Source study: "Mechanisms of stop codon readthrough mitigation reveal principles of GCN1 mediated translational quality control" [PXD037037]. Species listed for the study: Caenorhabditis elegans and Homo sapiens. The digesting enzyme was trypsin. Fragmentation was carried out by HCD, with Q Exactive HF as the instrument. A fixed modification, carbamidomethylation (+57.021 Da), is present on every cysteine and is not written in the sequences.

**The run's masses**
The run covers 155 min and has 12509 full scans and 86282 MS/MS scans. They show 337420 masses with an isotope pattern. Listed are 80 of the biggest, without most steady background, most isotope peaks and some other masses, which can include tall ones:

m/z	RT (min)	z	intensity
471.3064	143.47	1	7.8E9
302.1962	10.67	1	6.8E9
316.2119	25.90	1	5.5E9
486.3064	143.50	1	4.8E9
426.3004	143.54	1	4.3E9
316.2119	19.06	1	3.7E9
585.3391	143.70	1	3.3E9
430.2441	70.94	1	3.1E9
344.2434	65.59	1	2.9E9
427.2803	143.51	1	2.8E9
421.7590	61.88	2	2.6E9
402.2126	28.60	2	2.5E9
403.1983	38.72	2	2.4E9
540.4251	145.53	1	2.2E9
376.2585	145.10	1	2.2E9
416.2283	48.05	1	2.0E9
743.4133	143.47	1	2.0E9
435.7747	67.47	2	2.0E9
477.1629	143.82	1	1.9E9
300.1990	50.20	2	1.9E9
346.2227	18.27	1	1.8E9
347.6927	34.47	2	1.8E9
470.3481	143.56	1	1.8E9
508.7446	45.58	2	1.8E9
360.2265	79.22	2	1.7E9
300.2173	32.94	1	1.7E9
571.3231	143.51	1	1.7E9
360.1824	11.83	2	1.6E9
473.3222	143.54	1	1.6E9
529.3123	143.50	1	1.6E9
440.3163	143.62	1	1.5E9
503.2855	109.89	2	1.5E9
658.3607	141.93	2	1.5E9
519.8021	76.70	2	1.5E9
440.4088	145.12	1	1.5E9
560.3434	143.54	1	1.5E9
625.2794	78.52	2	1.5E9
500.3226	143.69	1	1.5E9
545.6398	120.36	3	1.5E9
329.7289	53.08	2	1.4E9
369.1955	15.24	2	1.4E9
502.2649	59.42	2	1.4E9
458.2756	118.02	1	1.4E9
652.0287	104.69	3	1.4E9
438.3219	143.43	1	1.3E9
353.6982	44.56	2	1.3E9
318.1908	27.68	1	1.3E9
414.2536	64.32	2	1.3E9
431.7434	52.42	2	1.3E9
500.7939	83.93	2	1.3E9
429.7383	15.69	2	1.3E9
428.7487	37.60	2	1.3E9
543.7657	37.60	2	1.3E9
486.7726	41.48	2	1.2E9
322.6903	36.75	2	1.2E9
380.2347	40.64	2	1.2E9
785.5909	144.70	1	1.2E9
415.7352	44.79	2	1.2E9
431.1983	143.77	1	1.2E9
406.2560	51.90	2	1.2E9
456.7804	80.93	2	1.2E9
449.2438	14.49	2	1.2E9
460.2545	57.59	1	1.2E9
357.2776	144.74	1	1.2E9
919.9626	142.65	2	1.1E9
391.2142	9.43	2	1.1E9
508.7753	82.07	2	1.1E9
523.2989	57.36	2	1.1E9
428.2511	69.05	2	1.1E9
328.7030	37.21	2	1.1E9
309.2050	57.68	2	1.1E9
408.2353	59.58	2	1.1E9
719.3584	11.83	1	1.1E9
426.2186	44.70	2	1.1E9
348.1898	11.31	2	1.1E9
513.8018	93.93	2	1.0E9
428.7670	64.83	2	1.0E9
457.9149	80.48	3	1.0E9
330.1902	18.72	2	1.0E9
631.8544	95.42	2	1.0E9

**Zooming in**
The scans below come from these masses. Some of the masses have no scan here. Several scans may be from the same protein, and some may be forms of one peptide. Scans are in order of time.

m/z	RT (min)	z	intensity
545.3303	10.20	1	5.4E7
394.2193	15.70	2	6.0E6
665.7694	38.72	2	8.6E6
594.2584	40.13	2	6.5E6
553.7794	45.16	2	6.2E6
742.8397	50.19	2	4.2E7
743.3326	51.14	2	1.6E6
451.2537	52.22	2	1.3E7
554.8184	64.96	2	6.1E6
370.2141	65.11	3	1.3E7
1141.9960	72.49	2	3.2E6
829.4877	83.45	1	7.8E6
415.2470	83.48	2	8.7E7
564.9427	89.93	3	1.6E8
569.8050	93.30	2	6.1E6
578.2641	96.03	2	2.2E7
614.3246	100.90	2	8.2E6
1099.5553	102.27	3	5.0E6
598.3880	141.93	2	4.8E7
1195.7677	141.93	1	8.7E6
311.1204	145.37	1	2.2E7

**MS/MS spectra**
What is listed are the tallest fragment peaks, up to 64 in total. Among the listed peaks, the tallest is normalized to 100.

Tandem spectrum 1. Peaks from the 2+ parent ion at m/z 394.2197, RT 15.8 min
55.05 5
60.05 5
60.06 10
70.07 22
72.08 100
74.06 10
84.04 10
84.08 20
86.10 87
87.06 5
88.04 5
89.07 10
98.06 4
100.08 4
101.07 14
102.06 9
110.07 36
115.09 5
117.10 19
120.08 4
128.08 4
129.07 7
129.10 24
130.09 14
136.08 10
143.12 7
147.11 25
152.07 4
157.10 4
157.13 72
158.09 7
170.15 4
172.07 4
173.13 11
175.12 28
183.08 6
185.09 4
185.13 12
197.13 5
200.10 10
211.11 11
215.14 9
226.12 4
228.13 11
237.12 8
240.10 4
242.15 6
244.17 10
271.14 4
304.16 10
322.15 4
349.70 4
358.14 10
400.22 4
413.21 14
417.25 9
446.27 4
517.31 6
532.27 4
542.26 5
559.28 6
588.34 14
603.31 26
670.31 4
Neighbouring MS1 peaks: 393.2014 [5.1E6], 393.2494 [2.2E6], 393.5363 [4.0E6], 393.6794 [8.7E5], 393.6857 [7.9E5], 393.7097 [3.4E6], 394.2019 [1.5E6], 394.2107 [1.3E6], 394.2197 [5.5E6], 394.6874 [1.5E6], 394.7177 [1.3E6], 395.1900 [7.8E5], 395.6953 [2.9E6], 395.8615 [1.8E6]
Leading candidate: AIADNGVK
Match confidence: almost certain, 99%
Protein: T-complex protein 1 subunit theta (cct-8, Q9N358)
Peak identities:
immonium V: 72.08
immonium K-NH3: 84.08
immonium L/I: 86.10
immonium N: 87.06
immonium D: 88.04
y1-H2O: 129.10
y1-NH3: 130.09
y1: 147.11
int(GV): 157.10
a2: 157.13
int(NG): 172.07
b2: 185.13
int(NGV): 271.14
int(ADNG): 358.14
y4-NH3: 400.22
y4: 417.25
y5: 532.27
b6: 542.26
y6: 603.31

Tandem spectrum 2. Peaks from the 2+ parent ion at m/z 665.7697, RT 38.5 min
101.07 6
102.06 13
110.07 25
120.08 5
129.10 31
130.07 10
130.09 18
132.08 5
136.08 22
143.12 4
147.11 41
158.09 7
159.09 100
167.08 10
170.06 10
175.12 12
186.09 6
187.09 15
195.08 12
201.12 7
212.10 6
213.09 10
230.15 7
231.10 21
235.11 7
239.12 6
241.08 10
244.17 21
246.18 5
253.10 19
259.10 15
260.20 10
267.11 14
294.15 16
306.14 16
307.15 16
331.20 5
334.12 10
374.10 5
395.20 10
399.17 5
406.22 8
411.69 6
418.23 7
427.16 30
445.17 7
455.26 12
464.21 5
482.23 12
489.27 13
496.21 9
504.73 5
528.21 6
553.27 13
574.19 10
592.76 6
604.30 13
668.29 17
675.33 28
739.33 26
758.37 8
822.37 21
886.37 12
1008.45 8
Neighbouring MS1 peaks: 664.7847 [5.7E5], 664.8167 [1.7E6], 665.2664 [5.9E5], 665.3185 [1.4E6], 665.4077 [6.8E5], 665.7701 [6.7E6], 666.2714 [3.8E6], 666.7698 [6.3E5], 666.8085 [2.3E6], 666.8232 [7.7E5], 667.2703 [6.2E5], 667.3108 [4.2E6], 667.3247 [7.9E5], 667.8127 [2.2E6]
Leading candidate: EEWM(ox)ADASTM(ox)K
Match confidence: almost certain, 99%
Protein: Uncharacterized protein Y92H12BR.3 (Y92H12BR.3, Q9BPN8)
Peak identities:
a1: 102.06
y1-H2O: 129.10
y1-NH3: 130.09
y1: 147.11
immonium W: 159.09
y2-CH4SO: 230.15
a2: 231.10
b2-H2O: 241.08
b2: 259.10
y2: 294.15
y3-CH4SO: 331.20
int(WM(ox)): 334.12
y3: 395.20
y4-CH4SO: 418.23
b3-H2O: 427.16
b3: 445.17
y4-H2O: 464.21
y4: 482.23
y5-CH4SO: 489.27
y9-NH3++: 528.21
y5: 553.27
b4-H2O: 574.19
y6-CH4SO: 604.30
y6: 668.29
y7-CH4SO: 675.33
y7: 739.33
y8-CH4SO: 822.37
y8: 886.37
y9-CH4SO: 1008.45

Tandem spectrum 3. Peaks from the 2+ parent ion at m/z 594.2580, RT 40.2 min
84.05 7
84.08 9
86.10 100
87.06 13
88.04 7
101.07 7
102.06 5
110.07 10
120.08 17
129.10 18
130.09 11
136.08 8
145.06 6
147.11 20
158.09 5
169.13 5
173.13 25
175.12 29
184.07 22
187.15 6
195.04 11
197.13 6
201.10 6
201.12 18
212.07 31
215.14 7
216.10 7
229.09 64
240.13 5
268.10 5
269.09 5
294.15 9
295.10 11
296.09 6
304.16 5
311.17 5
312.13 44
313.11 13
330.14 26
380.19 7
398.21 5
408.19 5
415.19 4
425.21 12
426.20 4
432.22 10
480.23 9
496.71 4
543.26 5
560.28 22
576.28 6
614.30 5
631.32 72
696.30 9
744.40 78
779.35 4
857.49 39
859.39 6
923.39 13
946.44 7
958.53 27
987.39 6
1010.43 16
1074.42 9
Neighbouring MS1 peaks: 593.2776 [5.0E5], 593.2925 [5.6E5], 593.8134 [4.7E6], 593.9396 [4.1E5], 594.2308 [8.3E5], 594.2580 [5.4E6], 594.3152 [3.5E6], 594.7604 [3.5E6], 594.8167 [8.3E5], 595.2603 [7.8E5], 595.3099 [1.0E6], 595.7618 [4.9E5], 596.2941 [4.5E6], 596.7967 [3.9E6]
Leading candidate: ISGSM(ox)TDWM(ox)K
Match confidence: almost certain, 99%
Protein: Uncharacterized protein Y92H12BR.3 (Y92H12BR.3, Q9BPN8)
Peak identities:
immonium K-NH3: 84.08
immonium L/I: 86.10
immonium D: 88.04
y1-H2O: 129.10
y1-NH3: 130.09
y1: 147.11
a2: 173.13
b2: 201.12
b3-H2O: 240.13
y2: 294.15
y3: 480.23
y5: 696.30
y8-CH4SO: 923.39
y8: 987.39
y9-CH4SO: 1010.43
y9: 1074.42
Likely co-fragmented peptide: NNTLLAQQER, 2+, precursor 593.81. Ions: y1 175.12, b2 229.09, y2 304.16, b3 330.14, y3 432.22, y4 560.28, y5 631.32, y6 744.40, y7 857.49, y8 958.53

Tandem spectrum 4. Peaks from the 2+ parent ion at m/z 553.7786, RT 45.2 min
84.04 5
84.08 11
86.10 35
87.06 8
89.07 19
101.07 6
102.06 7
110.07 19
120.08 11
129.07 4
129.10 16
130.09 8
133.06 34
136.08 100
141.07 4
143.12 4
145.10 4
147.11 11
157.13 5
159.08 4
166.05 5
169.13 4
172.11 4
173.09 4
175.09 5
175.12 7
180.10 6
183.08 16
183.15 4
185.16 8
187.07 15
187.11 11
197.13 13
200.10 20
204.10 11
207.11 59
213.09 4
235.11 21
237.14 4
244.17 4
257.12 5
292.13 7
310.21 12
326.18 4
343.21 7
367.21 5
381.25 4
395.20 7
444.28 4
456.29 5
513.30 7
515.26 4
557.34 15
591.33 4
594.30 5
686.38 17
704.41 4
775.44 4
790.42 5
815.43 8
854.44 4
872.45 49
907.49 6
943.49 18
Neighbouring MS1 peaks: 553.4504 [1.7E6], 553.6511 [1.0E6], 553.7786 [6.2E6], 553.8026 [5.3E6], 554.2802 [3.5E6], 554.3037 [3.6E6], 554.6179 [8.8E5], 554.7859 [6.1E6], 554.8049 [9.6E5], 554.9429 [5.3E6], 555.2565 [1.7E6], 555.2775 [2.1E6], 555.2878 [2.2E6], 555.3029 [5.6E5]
Leading candidate: YAGEETIRPA
Match confidence: almost certain, 99%
Protein: Uncharacterized protein Y92H12BR.3 (Y92H12BR.3, Q9BPN8)
Peak identities:
immonium E-H2O: 84.04
immonium L/I: 86.10
int(AG-CO): 101.07
immonium E: 102.06
int(AG): 129.07
immonium Y: 136.08
int(GE-CO): 159.08
int(GE): 187.07
y2: 187.11
a2: 207.11
b2: 235.11
b3: 292.13
y3-NH3: 326.18
y3: 343.21
y4: 456.29
y5: 557.34
y6: 686.38
y7: 815.43
y8-H2O: 854.44
y8: 872.45
y9: 943.49

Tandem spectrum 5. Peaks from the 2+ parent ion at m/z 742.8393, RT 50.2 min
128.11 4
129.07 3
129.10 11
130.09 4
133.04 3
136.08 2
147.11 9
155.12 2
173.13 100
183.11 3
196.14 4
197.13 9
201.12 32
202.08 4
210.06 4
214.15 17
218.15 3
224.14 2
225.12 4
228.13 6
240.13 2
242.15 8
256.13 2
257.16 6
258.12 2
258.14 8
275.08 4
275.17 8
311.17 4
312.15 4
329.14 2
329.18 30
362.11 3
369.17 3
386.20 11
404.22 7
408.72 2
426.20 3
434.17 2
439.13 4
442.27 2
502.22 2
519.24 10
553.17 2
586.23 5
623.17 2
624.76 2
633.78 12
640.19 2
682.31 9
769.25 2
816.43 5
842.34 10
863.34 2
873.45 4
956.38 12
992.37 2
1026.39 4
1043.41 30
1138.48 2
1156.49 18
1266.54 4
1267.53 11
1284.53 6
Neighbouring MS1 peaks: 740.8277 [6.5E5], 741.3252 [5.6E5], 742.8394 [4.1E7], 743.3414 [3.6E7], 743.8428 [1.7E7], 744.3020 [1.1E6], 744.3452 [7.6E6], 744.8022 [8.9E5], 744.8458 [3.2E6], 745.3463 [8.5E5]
Leading candidate: TVQLSNCYDEQK
Match confidence: almost certain, 99%
Protein: Uncharacterized protein Y92H12BR.3 (Y92H12BR.3, Q9BPN8)
Peak identities:
y1-H2O: 129.10
y1-NH3: 130.09
immonium C(cam): 133.04
immonium Y: 136.08
y1: 147.11
a2: 173.13
b2-H2O: 183.11
b2: 201.12
int(SN): 202.08
int(QL-CO): 214.15
int(VQ): 228.13
int(QL): 242.15
y2-H2O: 257.16
y2-NH3: 258.14
int(NC): 275.08
y2: 275.17
b3-H2O: 311.17
b3-NH3: 312.15
b3: 329.18
int(SNC): 362.11
y3-H2O: 386.20
y3: 404.22
int(CYD): 439.13
b4: 442.27
y4-NH3: 502.22
y4: 519.24
int(NCYD): 553.17
y10-H2O++: 633.78
y5: 682.31
y6: 842.34
y7: 956.38
y8-NH3: 1026.39
y8: 1043.41
y9-H2O: 1138.48
y9: 1156.49
y10-H2O: 1266.54
y10-NH3: 1267.53

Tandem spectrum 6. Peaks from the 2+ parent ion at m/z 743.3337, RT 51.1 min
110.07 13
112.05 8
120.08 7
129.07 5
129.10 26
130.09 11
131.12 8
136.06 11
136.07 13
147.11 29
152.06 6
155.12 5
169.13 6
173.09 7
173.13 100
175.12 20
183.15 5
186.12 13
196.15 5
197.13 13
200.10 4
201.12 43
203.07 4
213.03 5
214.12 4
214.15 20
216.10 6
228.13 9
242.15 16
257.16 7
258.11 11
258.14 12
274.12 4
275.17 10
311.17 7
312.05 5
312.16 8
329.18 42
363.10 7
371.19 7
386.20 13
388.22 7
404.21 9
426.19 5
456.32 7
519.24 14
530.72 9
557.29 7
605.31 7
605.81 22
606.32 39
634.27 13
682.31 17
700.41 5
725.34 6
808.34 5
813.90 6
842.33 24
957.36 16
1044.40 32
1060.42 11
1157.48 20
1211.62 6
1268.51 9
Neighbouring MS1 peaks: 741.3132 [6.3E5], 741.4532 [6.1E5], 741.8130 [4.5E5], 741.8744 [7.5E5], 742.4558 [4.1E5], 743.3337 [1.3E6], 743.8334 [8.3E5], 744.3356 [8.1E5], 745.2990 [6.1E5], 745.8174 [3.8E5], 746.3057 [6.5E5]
Against scan 5, this peptide measures about 0.99 Da heavier. Recurring here: scan 5's b2, b3, y1, y2, y3, y4, y5 and y6. Shifted by that mass: scan 5's y7 to 957.36, y8 to 1044.40, y9 to 1157.48.
Leading candidate: TVQLSN(deam)CYDEQK
Match confidence: almost certain, 99%
Protein: Uncharacterized protein Y92H12BR.3 (Y92H12BR.3, Q9BPN8)
Peak identities:
y1-H2O: 129.10
y1-NH3: 130.09
immonium Y: 136.07
y1: 147.11
a2: 173.13
b2: 201.12
int(SN(deam)): 203.07
int(QL-CO): 214.15
int(VQ): 228.13
int(QL): 242.15
y2-H2O: 257.16
int(EQ): 258.11
y2-NH3: 258.14
y2: 275.17
b3-H2O: 311.17
b3-NH3: 312.16
b3: 329.18
int(SN(deam)C): 363.10
y3-H2O: 386.20
y3: 404.21
y4: 519.24
y10-H2O++: 634.27
y5: 682.31
y6: 842.33
y7: 957.36
y8: 1044.40
y9: 1157.48
y10-NH3: 1268.51

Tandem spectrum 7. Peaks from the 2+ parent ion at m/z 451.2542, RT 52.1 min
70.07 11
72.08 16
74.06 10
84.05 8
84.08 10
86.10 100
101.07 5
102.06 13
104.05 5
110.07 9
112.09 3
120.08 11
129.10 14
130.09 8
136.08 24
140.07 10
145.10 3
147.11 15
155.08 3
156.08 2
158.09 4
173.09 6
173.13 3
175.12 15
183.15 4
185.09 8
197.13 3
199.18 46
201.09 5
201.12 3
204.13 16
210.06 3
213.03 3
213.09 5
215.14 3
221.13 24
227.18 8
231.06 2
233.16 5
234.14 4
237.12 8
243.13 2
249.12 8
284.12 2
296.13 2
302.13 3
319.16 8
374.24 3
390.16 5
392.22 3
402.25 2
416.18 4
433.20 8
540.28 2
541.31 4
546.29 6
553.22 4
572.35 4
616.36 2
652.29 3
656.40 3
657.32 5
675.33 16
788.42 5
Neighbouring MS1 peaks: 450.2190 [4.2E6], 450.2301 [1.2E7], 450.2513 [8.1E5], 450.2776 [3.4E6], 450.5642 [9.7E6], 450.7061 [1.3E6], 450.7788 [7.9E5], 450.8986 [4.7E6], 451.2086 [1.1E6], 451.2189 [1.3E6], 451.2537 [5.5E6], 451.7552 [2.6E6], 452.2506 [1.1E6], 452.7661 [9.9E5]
Leading candidate: ILELEER
Match confidence: about even, 40%
Alternative assignments: LLELEER (about even, 40%); something unlisted (less likely, 20%)
Protein: Janus kinase and microtubule-interacting protein 3 (JAKMIP3, Q5VZ66, Homo sapiens) (or a close relative), if the peptide is right
Peak identities (best match):
immonium E-H2O: 84.05
immonium L/I: 86.10
immonium E: 102.06
immonium R-NH3: 112.09
y1-NH3: 158.09
y1: 175.12
a2: 199.18
b2: 227.18
y3-NH3: 416.18
y3: 433.20
y4: 546.29
y5-H2O: 657.32
y5: 675.33
y6: 788.42

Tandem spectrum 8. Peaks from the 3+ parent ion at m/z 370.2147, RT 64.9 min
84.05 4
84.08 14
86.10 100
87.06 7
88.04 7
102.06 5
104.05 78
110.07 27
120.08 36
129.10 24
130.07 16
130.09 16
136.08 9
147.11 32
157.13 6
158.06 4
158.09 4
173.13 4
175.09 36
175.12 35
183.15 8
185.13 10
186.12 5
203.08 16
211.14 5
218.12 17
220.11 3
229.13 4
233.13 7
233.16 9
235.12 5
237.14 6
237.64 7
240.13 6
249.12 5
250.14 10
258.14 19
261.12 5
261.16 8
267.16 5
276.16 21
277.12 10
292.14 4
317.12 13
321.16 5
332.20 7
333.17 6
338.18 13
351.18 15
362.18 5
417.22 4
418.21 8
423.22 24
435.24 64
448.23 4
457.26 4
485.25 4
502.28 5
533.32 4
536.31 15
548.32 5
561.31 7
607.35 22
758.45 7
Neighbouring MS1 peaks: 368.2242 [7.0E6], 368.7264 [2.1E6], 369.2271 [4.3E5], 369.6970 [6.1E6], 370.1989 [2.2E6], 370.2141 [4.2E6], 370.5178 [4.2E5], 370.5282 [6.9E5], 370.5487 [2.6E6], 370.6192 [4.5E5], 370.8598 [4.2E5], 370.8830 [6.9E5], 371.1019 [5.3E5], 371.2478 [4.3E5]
Leading candidate: NVHPIIPYR
Match confidence: almost certain, 99%
Protein: Uncharacterized protein Y92H12BR.3 (Y92H12BR.3, Q9BPN8)
Peak identities:
immonium L/I: 86.10
a1: 87.06
immonium H: 110.07
immonium Y: 136.08
y1-NH3: 158.09
y1: 175.12
a2: 186.12
y3++: 218.12
y2-NH3: 321.16
y8+++: 332.20
b3-H2O: 333.17
y2: 338.18
b3: 351.18
y3-H2O: 417.22
y3-NH3: 418.21
y3: 435.24
b4: 448.23
a5: 533.32
y4: 548.32
b5: 561.31
y6: 758.45

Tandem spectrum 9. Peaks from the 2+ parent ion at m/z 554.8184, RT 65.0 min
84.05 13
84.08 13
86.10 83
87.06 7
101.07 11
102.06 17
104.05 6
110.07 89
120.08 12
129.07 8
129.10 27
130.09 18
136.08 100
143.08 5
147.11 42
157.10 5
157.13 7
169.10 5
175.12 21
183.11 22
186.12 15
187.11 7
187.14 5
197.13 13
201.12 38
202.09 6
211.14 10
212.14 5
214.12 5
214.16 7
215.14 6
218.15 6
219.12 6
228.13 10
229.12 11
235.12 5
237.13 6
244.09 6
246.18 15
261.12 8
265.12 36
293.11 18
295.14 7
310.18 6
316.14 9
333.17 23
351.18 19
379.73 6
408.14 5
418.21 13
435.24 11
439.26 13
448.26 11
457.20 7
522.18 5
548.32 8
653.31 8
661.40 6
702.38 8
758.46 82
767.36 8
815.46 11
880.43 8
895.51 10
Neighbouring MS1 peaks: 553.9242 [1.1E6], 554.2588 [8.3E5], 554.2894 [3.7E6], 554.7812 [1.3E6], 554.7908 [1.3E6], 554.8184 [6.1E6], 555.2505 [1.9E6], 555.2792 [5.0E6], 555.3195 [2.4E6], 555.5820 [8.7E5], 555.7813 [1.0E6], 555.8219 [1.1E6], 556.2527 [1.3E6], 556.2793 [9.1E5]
The same neutral mass as scan 8, in a different charge state and at about the same time. Recurring here: that scan's b3, y1, y3, y4 and y6.
Leading candidate: NVHPIIPYR
Match confidence: almost certain, 99%
Protein: Uncharacterized protein Y92H12BR.3 (Y92H12BR.3, Q9BPN8)
Peak identities:
immonium L/I: 86.10
a1: 87.06
immonium H: 110.07
immonium Y: 136.08
y1: 175.12
a2: 186.12
int(PI): 211.14
b2: 214.12
int(HP): 235.12
int(VH): 237.13
int(PY): 261.12
b3-H2O: 333.17
b3: 351.18
y6++: 379.73
y3-NH3: 418.21
y3: 435.24
y7++: 448.26
y4: 548.32
y5: 661.40
y6: 758.46
y7: 895.51

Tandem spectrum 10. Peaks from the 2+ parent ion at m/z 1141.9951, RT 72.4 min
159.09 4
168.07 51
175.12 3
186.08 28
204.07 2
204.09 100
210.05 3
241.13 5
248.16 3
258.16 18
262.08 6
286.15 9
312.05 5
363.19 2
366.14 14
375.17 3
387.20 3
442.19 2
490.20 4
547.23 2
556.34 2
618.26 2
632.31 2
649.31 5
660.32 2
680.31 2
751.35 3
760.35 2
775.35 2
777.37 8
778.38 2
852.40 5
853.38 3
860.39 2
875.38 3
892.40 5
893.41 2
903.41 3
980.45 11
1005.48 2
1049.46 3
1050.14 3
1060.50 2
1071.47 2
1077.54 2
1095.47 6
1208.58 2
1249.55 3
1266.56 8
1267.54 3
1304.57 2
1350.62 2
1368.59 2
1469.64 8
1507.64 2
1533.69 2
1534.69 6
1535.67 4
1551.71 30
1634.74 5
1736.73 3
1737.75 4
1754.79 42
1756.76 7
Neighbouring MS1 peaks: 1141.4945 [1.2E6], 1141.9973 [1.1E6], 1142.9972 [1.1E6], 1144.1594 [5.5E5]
Leading candidate: WVTCIDGATAN(HexNAc2Hex2)DTK isolated at M+1
Match confidence: highly likely, 90%
Protein: Uncharacterized protein Y92H12BR.3 (Y92H12BR.3, Q9BPN8)
Peak identities:
immonium W: 159.09
oxonium HexNAc-2H2O: 168.07
oxonium HexNAc-H2O: 186.08
oxonium HexNAc: 204.09
y2: 248.16
a2: 258.16
int(TC): 262.08
b2: 286.15
y3: 363.19
oxonium HexHexNAc: 366.14
int(TCI): 375.17
b3: 387.20
int(TCID): 490.20
b4: 547.23
y6: 649.31
b5: 660.32
y8-NH3: 760.35
b6: 775.35
y8: 777.37
y9-NH3: 875.38
y9: 892.40
b8: 903.41
y10: 1005.48
y12-NH3: 1249.55
y12: 1266.56
b12: 1304.57
Y0: 1551.71
Y1: 1754.79

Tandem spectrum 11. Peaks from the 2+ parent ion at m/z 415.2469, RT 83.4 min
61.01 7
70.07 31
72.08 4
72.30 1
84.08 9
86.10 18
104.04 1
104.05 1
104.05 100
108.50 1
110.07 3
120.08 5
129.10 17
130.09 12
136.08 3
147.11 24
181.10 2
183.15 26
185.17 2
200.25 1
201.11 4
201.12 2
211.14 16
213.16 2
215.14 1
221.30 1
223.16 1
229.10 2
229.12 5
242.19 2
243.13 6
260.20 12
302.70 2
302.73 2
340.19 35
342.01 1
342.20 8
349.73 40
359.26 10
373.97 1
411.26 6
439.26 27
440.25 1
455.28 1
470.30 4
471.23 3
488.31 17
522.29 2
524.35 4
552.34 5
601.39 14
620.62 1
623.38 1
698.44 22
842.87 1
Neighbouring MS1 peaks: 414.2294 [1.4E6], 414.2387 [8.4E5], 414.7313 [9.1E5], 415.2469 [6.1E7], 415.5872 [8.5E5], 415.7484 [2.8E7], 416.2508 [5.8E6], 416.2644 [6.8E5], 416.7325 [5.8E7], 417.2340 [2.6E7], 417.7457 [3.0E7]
Leading candidate: MPIEVLK
Match confidence: almost certain, 99%
Protein: Uncharacterized protein Y92H12BR.3 (Y92H12BR.3, Q9BPN8)
Peak identities:
immonium P: 70.07
immonium V: 72.08
immonium K-NH3: 84.08
immonium L/I: 86.10
immonium M: 104.05
y1-H2O: 129.10
y1-NH3: 130.09
y1: 147.11
int(PI-CO): 183.15
int(VL-CO): 185.17
a2: 201.11
int(PI): 211.14
int(VL): 213.16
int(IE-CO): 215.14
y2-H2O: 242.19
int(IE): 243.13
y2: 260.20
int(PIE): 340.19
int(IEV): 342.20
y6++: 349.73
y3: 359.26
int(PIEV): 439.26
y4-H2O: 470.30
b4: 471.23
y4: 488.31
int(PIEVL): 552.34
y5: 601.39
y6: 698.44

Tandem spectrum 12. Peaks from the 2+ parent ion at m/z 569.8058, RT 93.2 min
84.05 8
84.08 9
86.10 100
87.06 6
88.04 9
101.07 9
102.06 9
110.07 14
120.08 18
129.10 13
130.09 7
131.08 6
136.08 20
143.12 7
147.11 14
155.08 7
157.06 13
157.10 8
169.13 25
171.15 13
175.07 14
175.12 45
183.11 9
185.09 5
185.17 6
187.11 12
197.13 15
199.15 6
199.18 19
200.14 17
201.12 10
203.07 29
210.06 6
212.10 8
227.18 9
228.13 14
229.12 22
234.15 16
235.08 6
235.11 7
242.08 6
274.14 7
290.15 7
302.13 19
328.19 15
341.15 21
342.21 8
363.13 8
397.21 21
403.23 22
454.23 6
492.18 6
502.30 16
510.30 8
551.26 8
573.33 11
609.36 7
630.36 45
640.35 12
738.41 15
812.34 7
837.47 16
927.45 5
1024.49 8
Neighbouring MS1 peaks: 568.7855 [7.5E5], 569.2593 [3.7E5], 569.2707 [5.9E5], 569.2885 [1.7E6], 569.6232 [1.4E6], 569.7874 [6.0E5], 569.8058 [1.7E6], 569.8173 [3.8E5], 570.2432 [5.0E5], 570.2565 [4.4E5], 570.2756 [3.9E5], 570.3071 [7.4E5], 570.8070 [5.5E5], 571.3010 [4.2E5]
Leading candidate: SDVVEVLYSK
Match confidence: almost certain, 99%
Protein: Uncharacterized protein Y92H12BR.3 (Y92H12BR.3, Q9BPN8)
Peak identities:
immonium E-H2O: 84.05
immonium K-NH3: 84.08
immonium L/I: 86.10
immonium D: 88.04
immonium E: 102.06
y1-H2O: 129.10
y1-NH3: 130.09
immonium Y: 136.08
y1: 147.11
a2: 175.07
b2: 203.07
y2: 234.15
a3: 274.14
b3: 302.13
int(VVE): 328.19
y3: 397.21
y4: 510.30
y5: 609.36
y6: 738.41
y7: 837.47
Likely co-fragmented peptide: IISM(ox)QEGSDVGAVLDR, 3+, precursor 569.29. Ions: y1 175.12, b2 227.18, y2 290.15, y3 403.23, y4 502.30, y5 573.33, y6 630.36

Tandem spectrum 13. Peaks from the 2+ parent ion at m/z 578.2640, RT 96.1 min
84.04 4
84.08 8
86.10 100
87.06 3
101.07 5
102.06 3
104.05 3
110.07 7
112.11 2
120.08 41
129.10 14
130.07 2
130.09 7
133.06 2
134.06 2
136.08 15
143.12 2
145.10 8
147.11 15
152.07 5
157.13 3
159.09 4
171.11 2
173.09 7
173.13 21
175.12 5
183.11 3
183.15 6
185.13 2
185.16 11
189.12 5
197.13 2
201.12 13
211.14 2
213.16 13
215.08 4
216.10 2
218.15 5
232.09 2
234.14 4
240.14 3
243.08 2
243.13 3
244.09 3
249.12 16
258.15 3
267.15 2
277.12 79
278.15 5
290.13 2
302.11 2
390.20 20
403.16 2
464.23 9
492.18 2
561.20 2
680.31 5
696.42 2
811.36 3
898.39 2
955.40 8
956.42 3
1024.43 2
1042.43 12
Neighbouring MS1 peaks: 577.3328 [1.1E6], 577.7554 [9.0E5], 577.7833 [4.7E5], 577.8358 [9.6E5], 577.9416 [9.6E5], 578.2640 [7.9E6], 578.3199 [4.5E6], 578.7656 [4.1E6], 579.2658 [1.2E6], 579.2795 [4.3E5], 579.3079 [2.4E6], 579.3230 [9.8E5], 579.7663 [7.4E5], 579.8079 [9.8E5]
Relative to scan 3, the neutral mass is about 31.99 Da lighter. Recurring here: that scan's b2 and y1. Moved by the same mass: scan 3's y8 to 955.40, y9 to 1042.43.
Leading candidate: ISGSMTDWMK
Match confidence: almost certain, 99%
Protein: Uncharacterized protein Y92H12BR.3 (Y92H12BR.3, Q9BPN8)
Peak identities:
immonium K-NH3: 84.08
immonium L/I: 86.10
immonium M: 104.05
y1-H2O: 129.10
y1-NH3: 130.09
y1: 147.11
immonium W: 159.09
a2: 173.13
b2-H2O: 183.11
b2: 201.12
int(SGS): 232.09
b3-H2O: 240.14
b3: 258.15
y2: 278.15
int(TDW): 403.16
y3: 464.23
y5: 680.31
y6: 811.36
y7: 898.39
y8: 955.40
y9-H2O: 1024.43
y9: 1042.43

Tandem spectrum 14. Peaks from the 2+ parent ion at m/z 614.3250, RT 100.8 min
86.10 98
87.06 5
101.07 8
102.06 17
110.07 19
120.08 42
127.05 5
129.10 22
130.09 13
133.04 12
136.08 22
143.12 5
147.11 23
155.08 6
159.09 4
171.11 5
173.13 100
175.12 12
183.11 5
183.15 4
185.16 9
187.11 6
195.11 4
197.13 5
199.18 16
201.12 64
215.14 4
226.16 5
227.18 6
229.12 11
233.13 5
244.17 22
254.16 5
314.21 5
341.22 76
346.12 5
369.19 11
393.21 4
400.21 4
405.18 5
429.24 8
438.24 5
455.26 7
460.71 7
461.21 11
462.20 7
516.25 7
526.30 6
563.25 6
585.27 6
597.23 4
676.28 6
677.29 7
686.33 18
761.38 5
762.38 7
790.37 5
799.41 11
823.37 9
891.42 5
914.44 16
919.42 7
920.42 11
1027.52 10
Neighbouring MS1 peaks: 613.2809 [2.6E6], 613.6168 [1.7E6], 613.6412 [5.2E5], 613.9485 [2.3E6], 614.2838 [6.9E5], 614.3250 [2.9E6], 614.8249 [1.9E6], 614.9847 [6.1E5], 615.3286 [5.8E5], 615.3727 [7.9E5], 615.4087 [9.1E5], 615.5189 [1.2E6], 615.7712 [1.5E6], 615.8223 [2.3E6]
Leading candidate: SLLDICANPPK
Match confidence: almost certain, 99%
Protein: Uncharacterized protein Y92H12BR.3 (Y92H12BR.3, Q9BPN8)
Peak identities:
immonium L/I: 86.10
immonium N: 87.06
y1-H2O: 129.10
y1-NH3: 130.09
immonium C(cam): 133.04
y1: 147.11
a2: 173.13
b2-H2O: 183.11
int(PP): 195.11
int(LL-CO): 199.18
b2: 201.12
y2-H2O: 226.16
int(LL): 227.18
int(LD): 229.12
y2: 244.17
b3: 314.21
y3: 341.22
int(CAN): 346.12
y7++: 400.21
b4: 429.24
y4-NH3: 438.24
y4: 455.26
y5: 526.30
y6: 686.33
y7: 799.41
y8: 914.44
y9: 1027.52

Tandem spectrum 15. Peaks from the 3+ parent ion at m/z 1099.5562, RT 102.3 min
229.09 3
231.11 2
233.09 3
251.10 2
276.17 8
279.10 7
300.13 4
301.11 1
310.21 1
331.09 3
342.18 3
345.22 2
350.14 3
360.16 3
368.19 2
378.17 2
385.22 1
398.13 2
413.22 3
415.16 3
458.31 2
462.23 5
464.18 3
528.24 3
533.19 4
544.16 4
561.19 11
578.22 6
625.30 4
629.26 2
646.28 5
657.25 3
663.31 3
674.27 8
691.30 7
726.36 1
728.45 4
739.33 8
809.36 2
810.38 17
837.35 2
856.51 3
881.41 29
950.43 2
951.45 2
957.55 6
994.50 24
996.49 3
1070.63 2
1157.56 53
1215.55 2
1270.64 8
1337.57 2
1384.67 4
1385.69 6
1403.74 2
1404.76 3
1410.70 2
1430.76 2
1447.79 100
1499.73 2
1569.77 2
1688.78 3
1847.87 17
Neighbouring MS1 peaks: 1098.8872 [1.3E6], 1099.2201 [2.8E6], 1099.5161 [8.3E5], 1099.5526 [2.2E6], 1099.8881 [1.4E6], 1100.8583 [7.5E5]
Leading candidate: no peptide assigned

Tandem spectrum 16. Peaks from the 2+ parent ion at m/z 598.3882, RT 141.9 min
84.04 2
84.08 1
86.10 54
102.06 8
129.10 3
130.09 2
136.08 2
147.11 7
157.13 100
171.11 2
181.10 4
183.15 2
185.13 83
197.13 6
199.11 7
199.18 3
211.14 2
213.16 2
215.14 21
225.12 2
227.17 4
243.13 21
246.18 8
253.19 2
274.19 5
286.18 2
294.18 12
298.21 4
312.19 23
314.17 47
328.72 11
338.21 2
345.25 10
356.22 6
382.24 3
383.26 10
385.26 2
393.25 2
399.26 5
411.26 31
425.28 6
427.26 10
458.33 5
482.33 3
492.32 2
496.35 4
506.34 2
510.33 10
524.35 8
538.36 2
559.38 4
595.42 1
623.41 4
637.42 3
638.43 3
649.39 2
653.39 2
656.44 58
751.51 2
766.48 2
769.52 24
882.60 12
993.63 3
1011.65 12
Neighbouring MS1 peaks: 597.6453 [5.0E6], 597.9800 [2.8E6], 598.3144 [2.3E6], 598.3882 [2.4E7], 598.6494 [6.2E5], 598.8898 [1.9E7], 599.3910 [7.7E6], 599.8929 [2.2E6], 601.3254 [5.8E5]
Leading candidate: ALEILPTLVVK
Match confidence: almost certain, 99%
Protein: T-complex protein 1 subunit theta (cct-8, Q9N358)
Peak identities:
immonium E-H2O: 84.04
immonium K-NH3: 84.08
immonium L/I: 86.10
immonium E: 102.06
y1-H2O: 129.10
y1-NH3: 130.09
y1: 147.11
a2: 157.13
int(PT-CO): 171.11
int(PT-H2O): 181.10
int(LP-CO): 183.15
b2: 185.13
int(TL-H2O): 197.13
int(PT): 199.11
int(IL-CO): 199.18
int(LP): 211.14
int(LV): 213.16
int(TL): 215.14
int(LE-H2O): 225.12
int(IL): 227.17
int(LE): 243.13
y2: 246.18
a3: 286.18
int(LPT-H2O): 294.18
int(LPT): 312.19
b3: 314.17
y6++: 328.72
int(LEI-H2O): 338.21
y3: 345.25
int(LEI): 356.22
y7++: 385.26
a4: 399.26
int(PTLV): 411.26
int(ILPT): 425.28
b4: 427.26
y4: 458.33
int(PTLVV): 510.33
y5: 559.38
y6-H2O: 638.43
y6: 656.44
y7-H2O: 751.51
y7: 769.52
y8: 882.60
y9-H2O: 993.63
y9: 1011.65

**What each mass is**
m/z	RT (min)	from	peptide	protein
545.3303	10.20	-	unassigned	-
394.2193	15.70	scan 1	AIADNGVK	cct-8
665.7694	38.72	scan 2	EEWM(ox)ADASTM(ox)K	Y92H12BR.3
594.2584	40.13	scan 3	ISGSM(ox)TDWM(ox)K	Y92H12BR.3
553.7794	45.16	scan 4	YAGEETIRPA	Y92H12BR.3
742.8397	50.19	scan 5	TVQLSNCYDEQK	Y92H12BR.3
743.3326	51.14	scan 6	TVQLSN(deam)CYDEQK	Y92H12BR.3
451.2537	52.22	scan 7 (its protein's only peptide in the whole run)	ILELEER (only a guess)	JAKMIP3 (or a close relative), if the peptide is right (rests on one peptide)
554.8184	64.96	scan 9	NVHPIIPYR	Y92H12BR.3
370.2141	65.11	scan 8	NVHPIIPYR	Y92H12BR.3
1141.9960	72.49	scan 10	WVTCIDGATAN(HexNAc2Hex2)DTK isolated at M+1	Y92H12BR.3
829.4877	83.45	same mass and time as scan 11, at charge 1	MPIEVLK	Y92H12BR.3
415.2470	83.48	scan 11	MPIEVLK	Y92H12BR.3
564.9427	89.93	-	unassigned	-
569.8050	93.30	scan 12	SDVVEVLYSK	Y92H12BR.3
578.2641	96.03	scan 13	ISGSMTDWMK	Y92H12BR.3
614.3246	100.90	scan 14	SLLDICANPPK	Y92H12BR.3
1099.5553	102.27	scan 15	unassigned	-
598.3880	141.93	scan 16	ALEILPTLVVK	cct-8
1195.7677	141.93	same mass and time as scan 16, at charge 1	ALEILPTLVVK	cct-8
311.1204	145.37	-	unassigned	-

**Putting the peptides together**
- Scans 1 and 16: 2 peptides of T-complex protein 1 subunit theta (cct-8, Q9N358). These scans cover residues 138-148 and 282-289 of its 548 residues.
- Scans 2, 3, 4, 5, 6, 8, 9, 10, 11, 12, 13 and 14: 9 peptides of Uncharacterized protein Y92H12BR.3 (Y92H12BR.3, Q9BPN8). These scans cover residues 22-32, 50-59, 168-181, 188-197, 279-288, 447-458, 495-503, 560-566 and 572-582 of its 637 residues.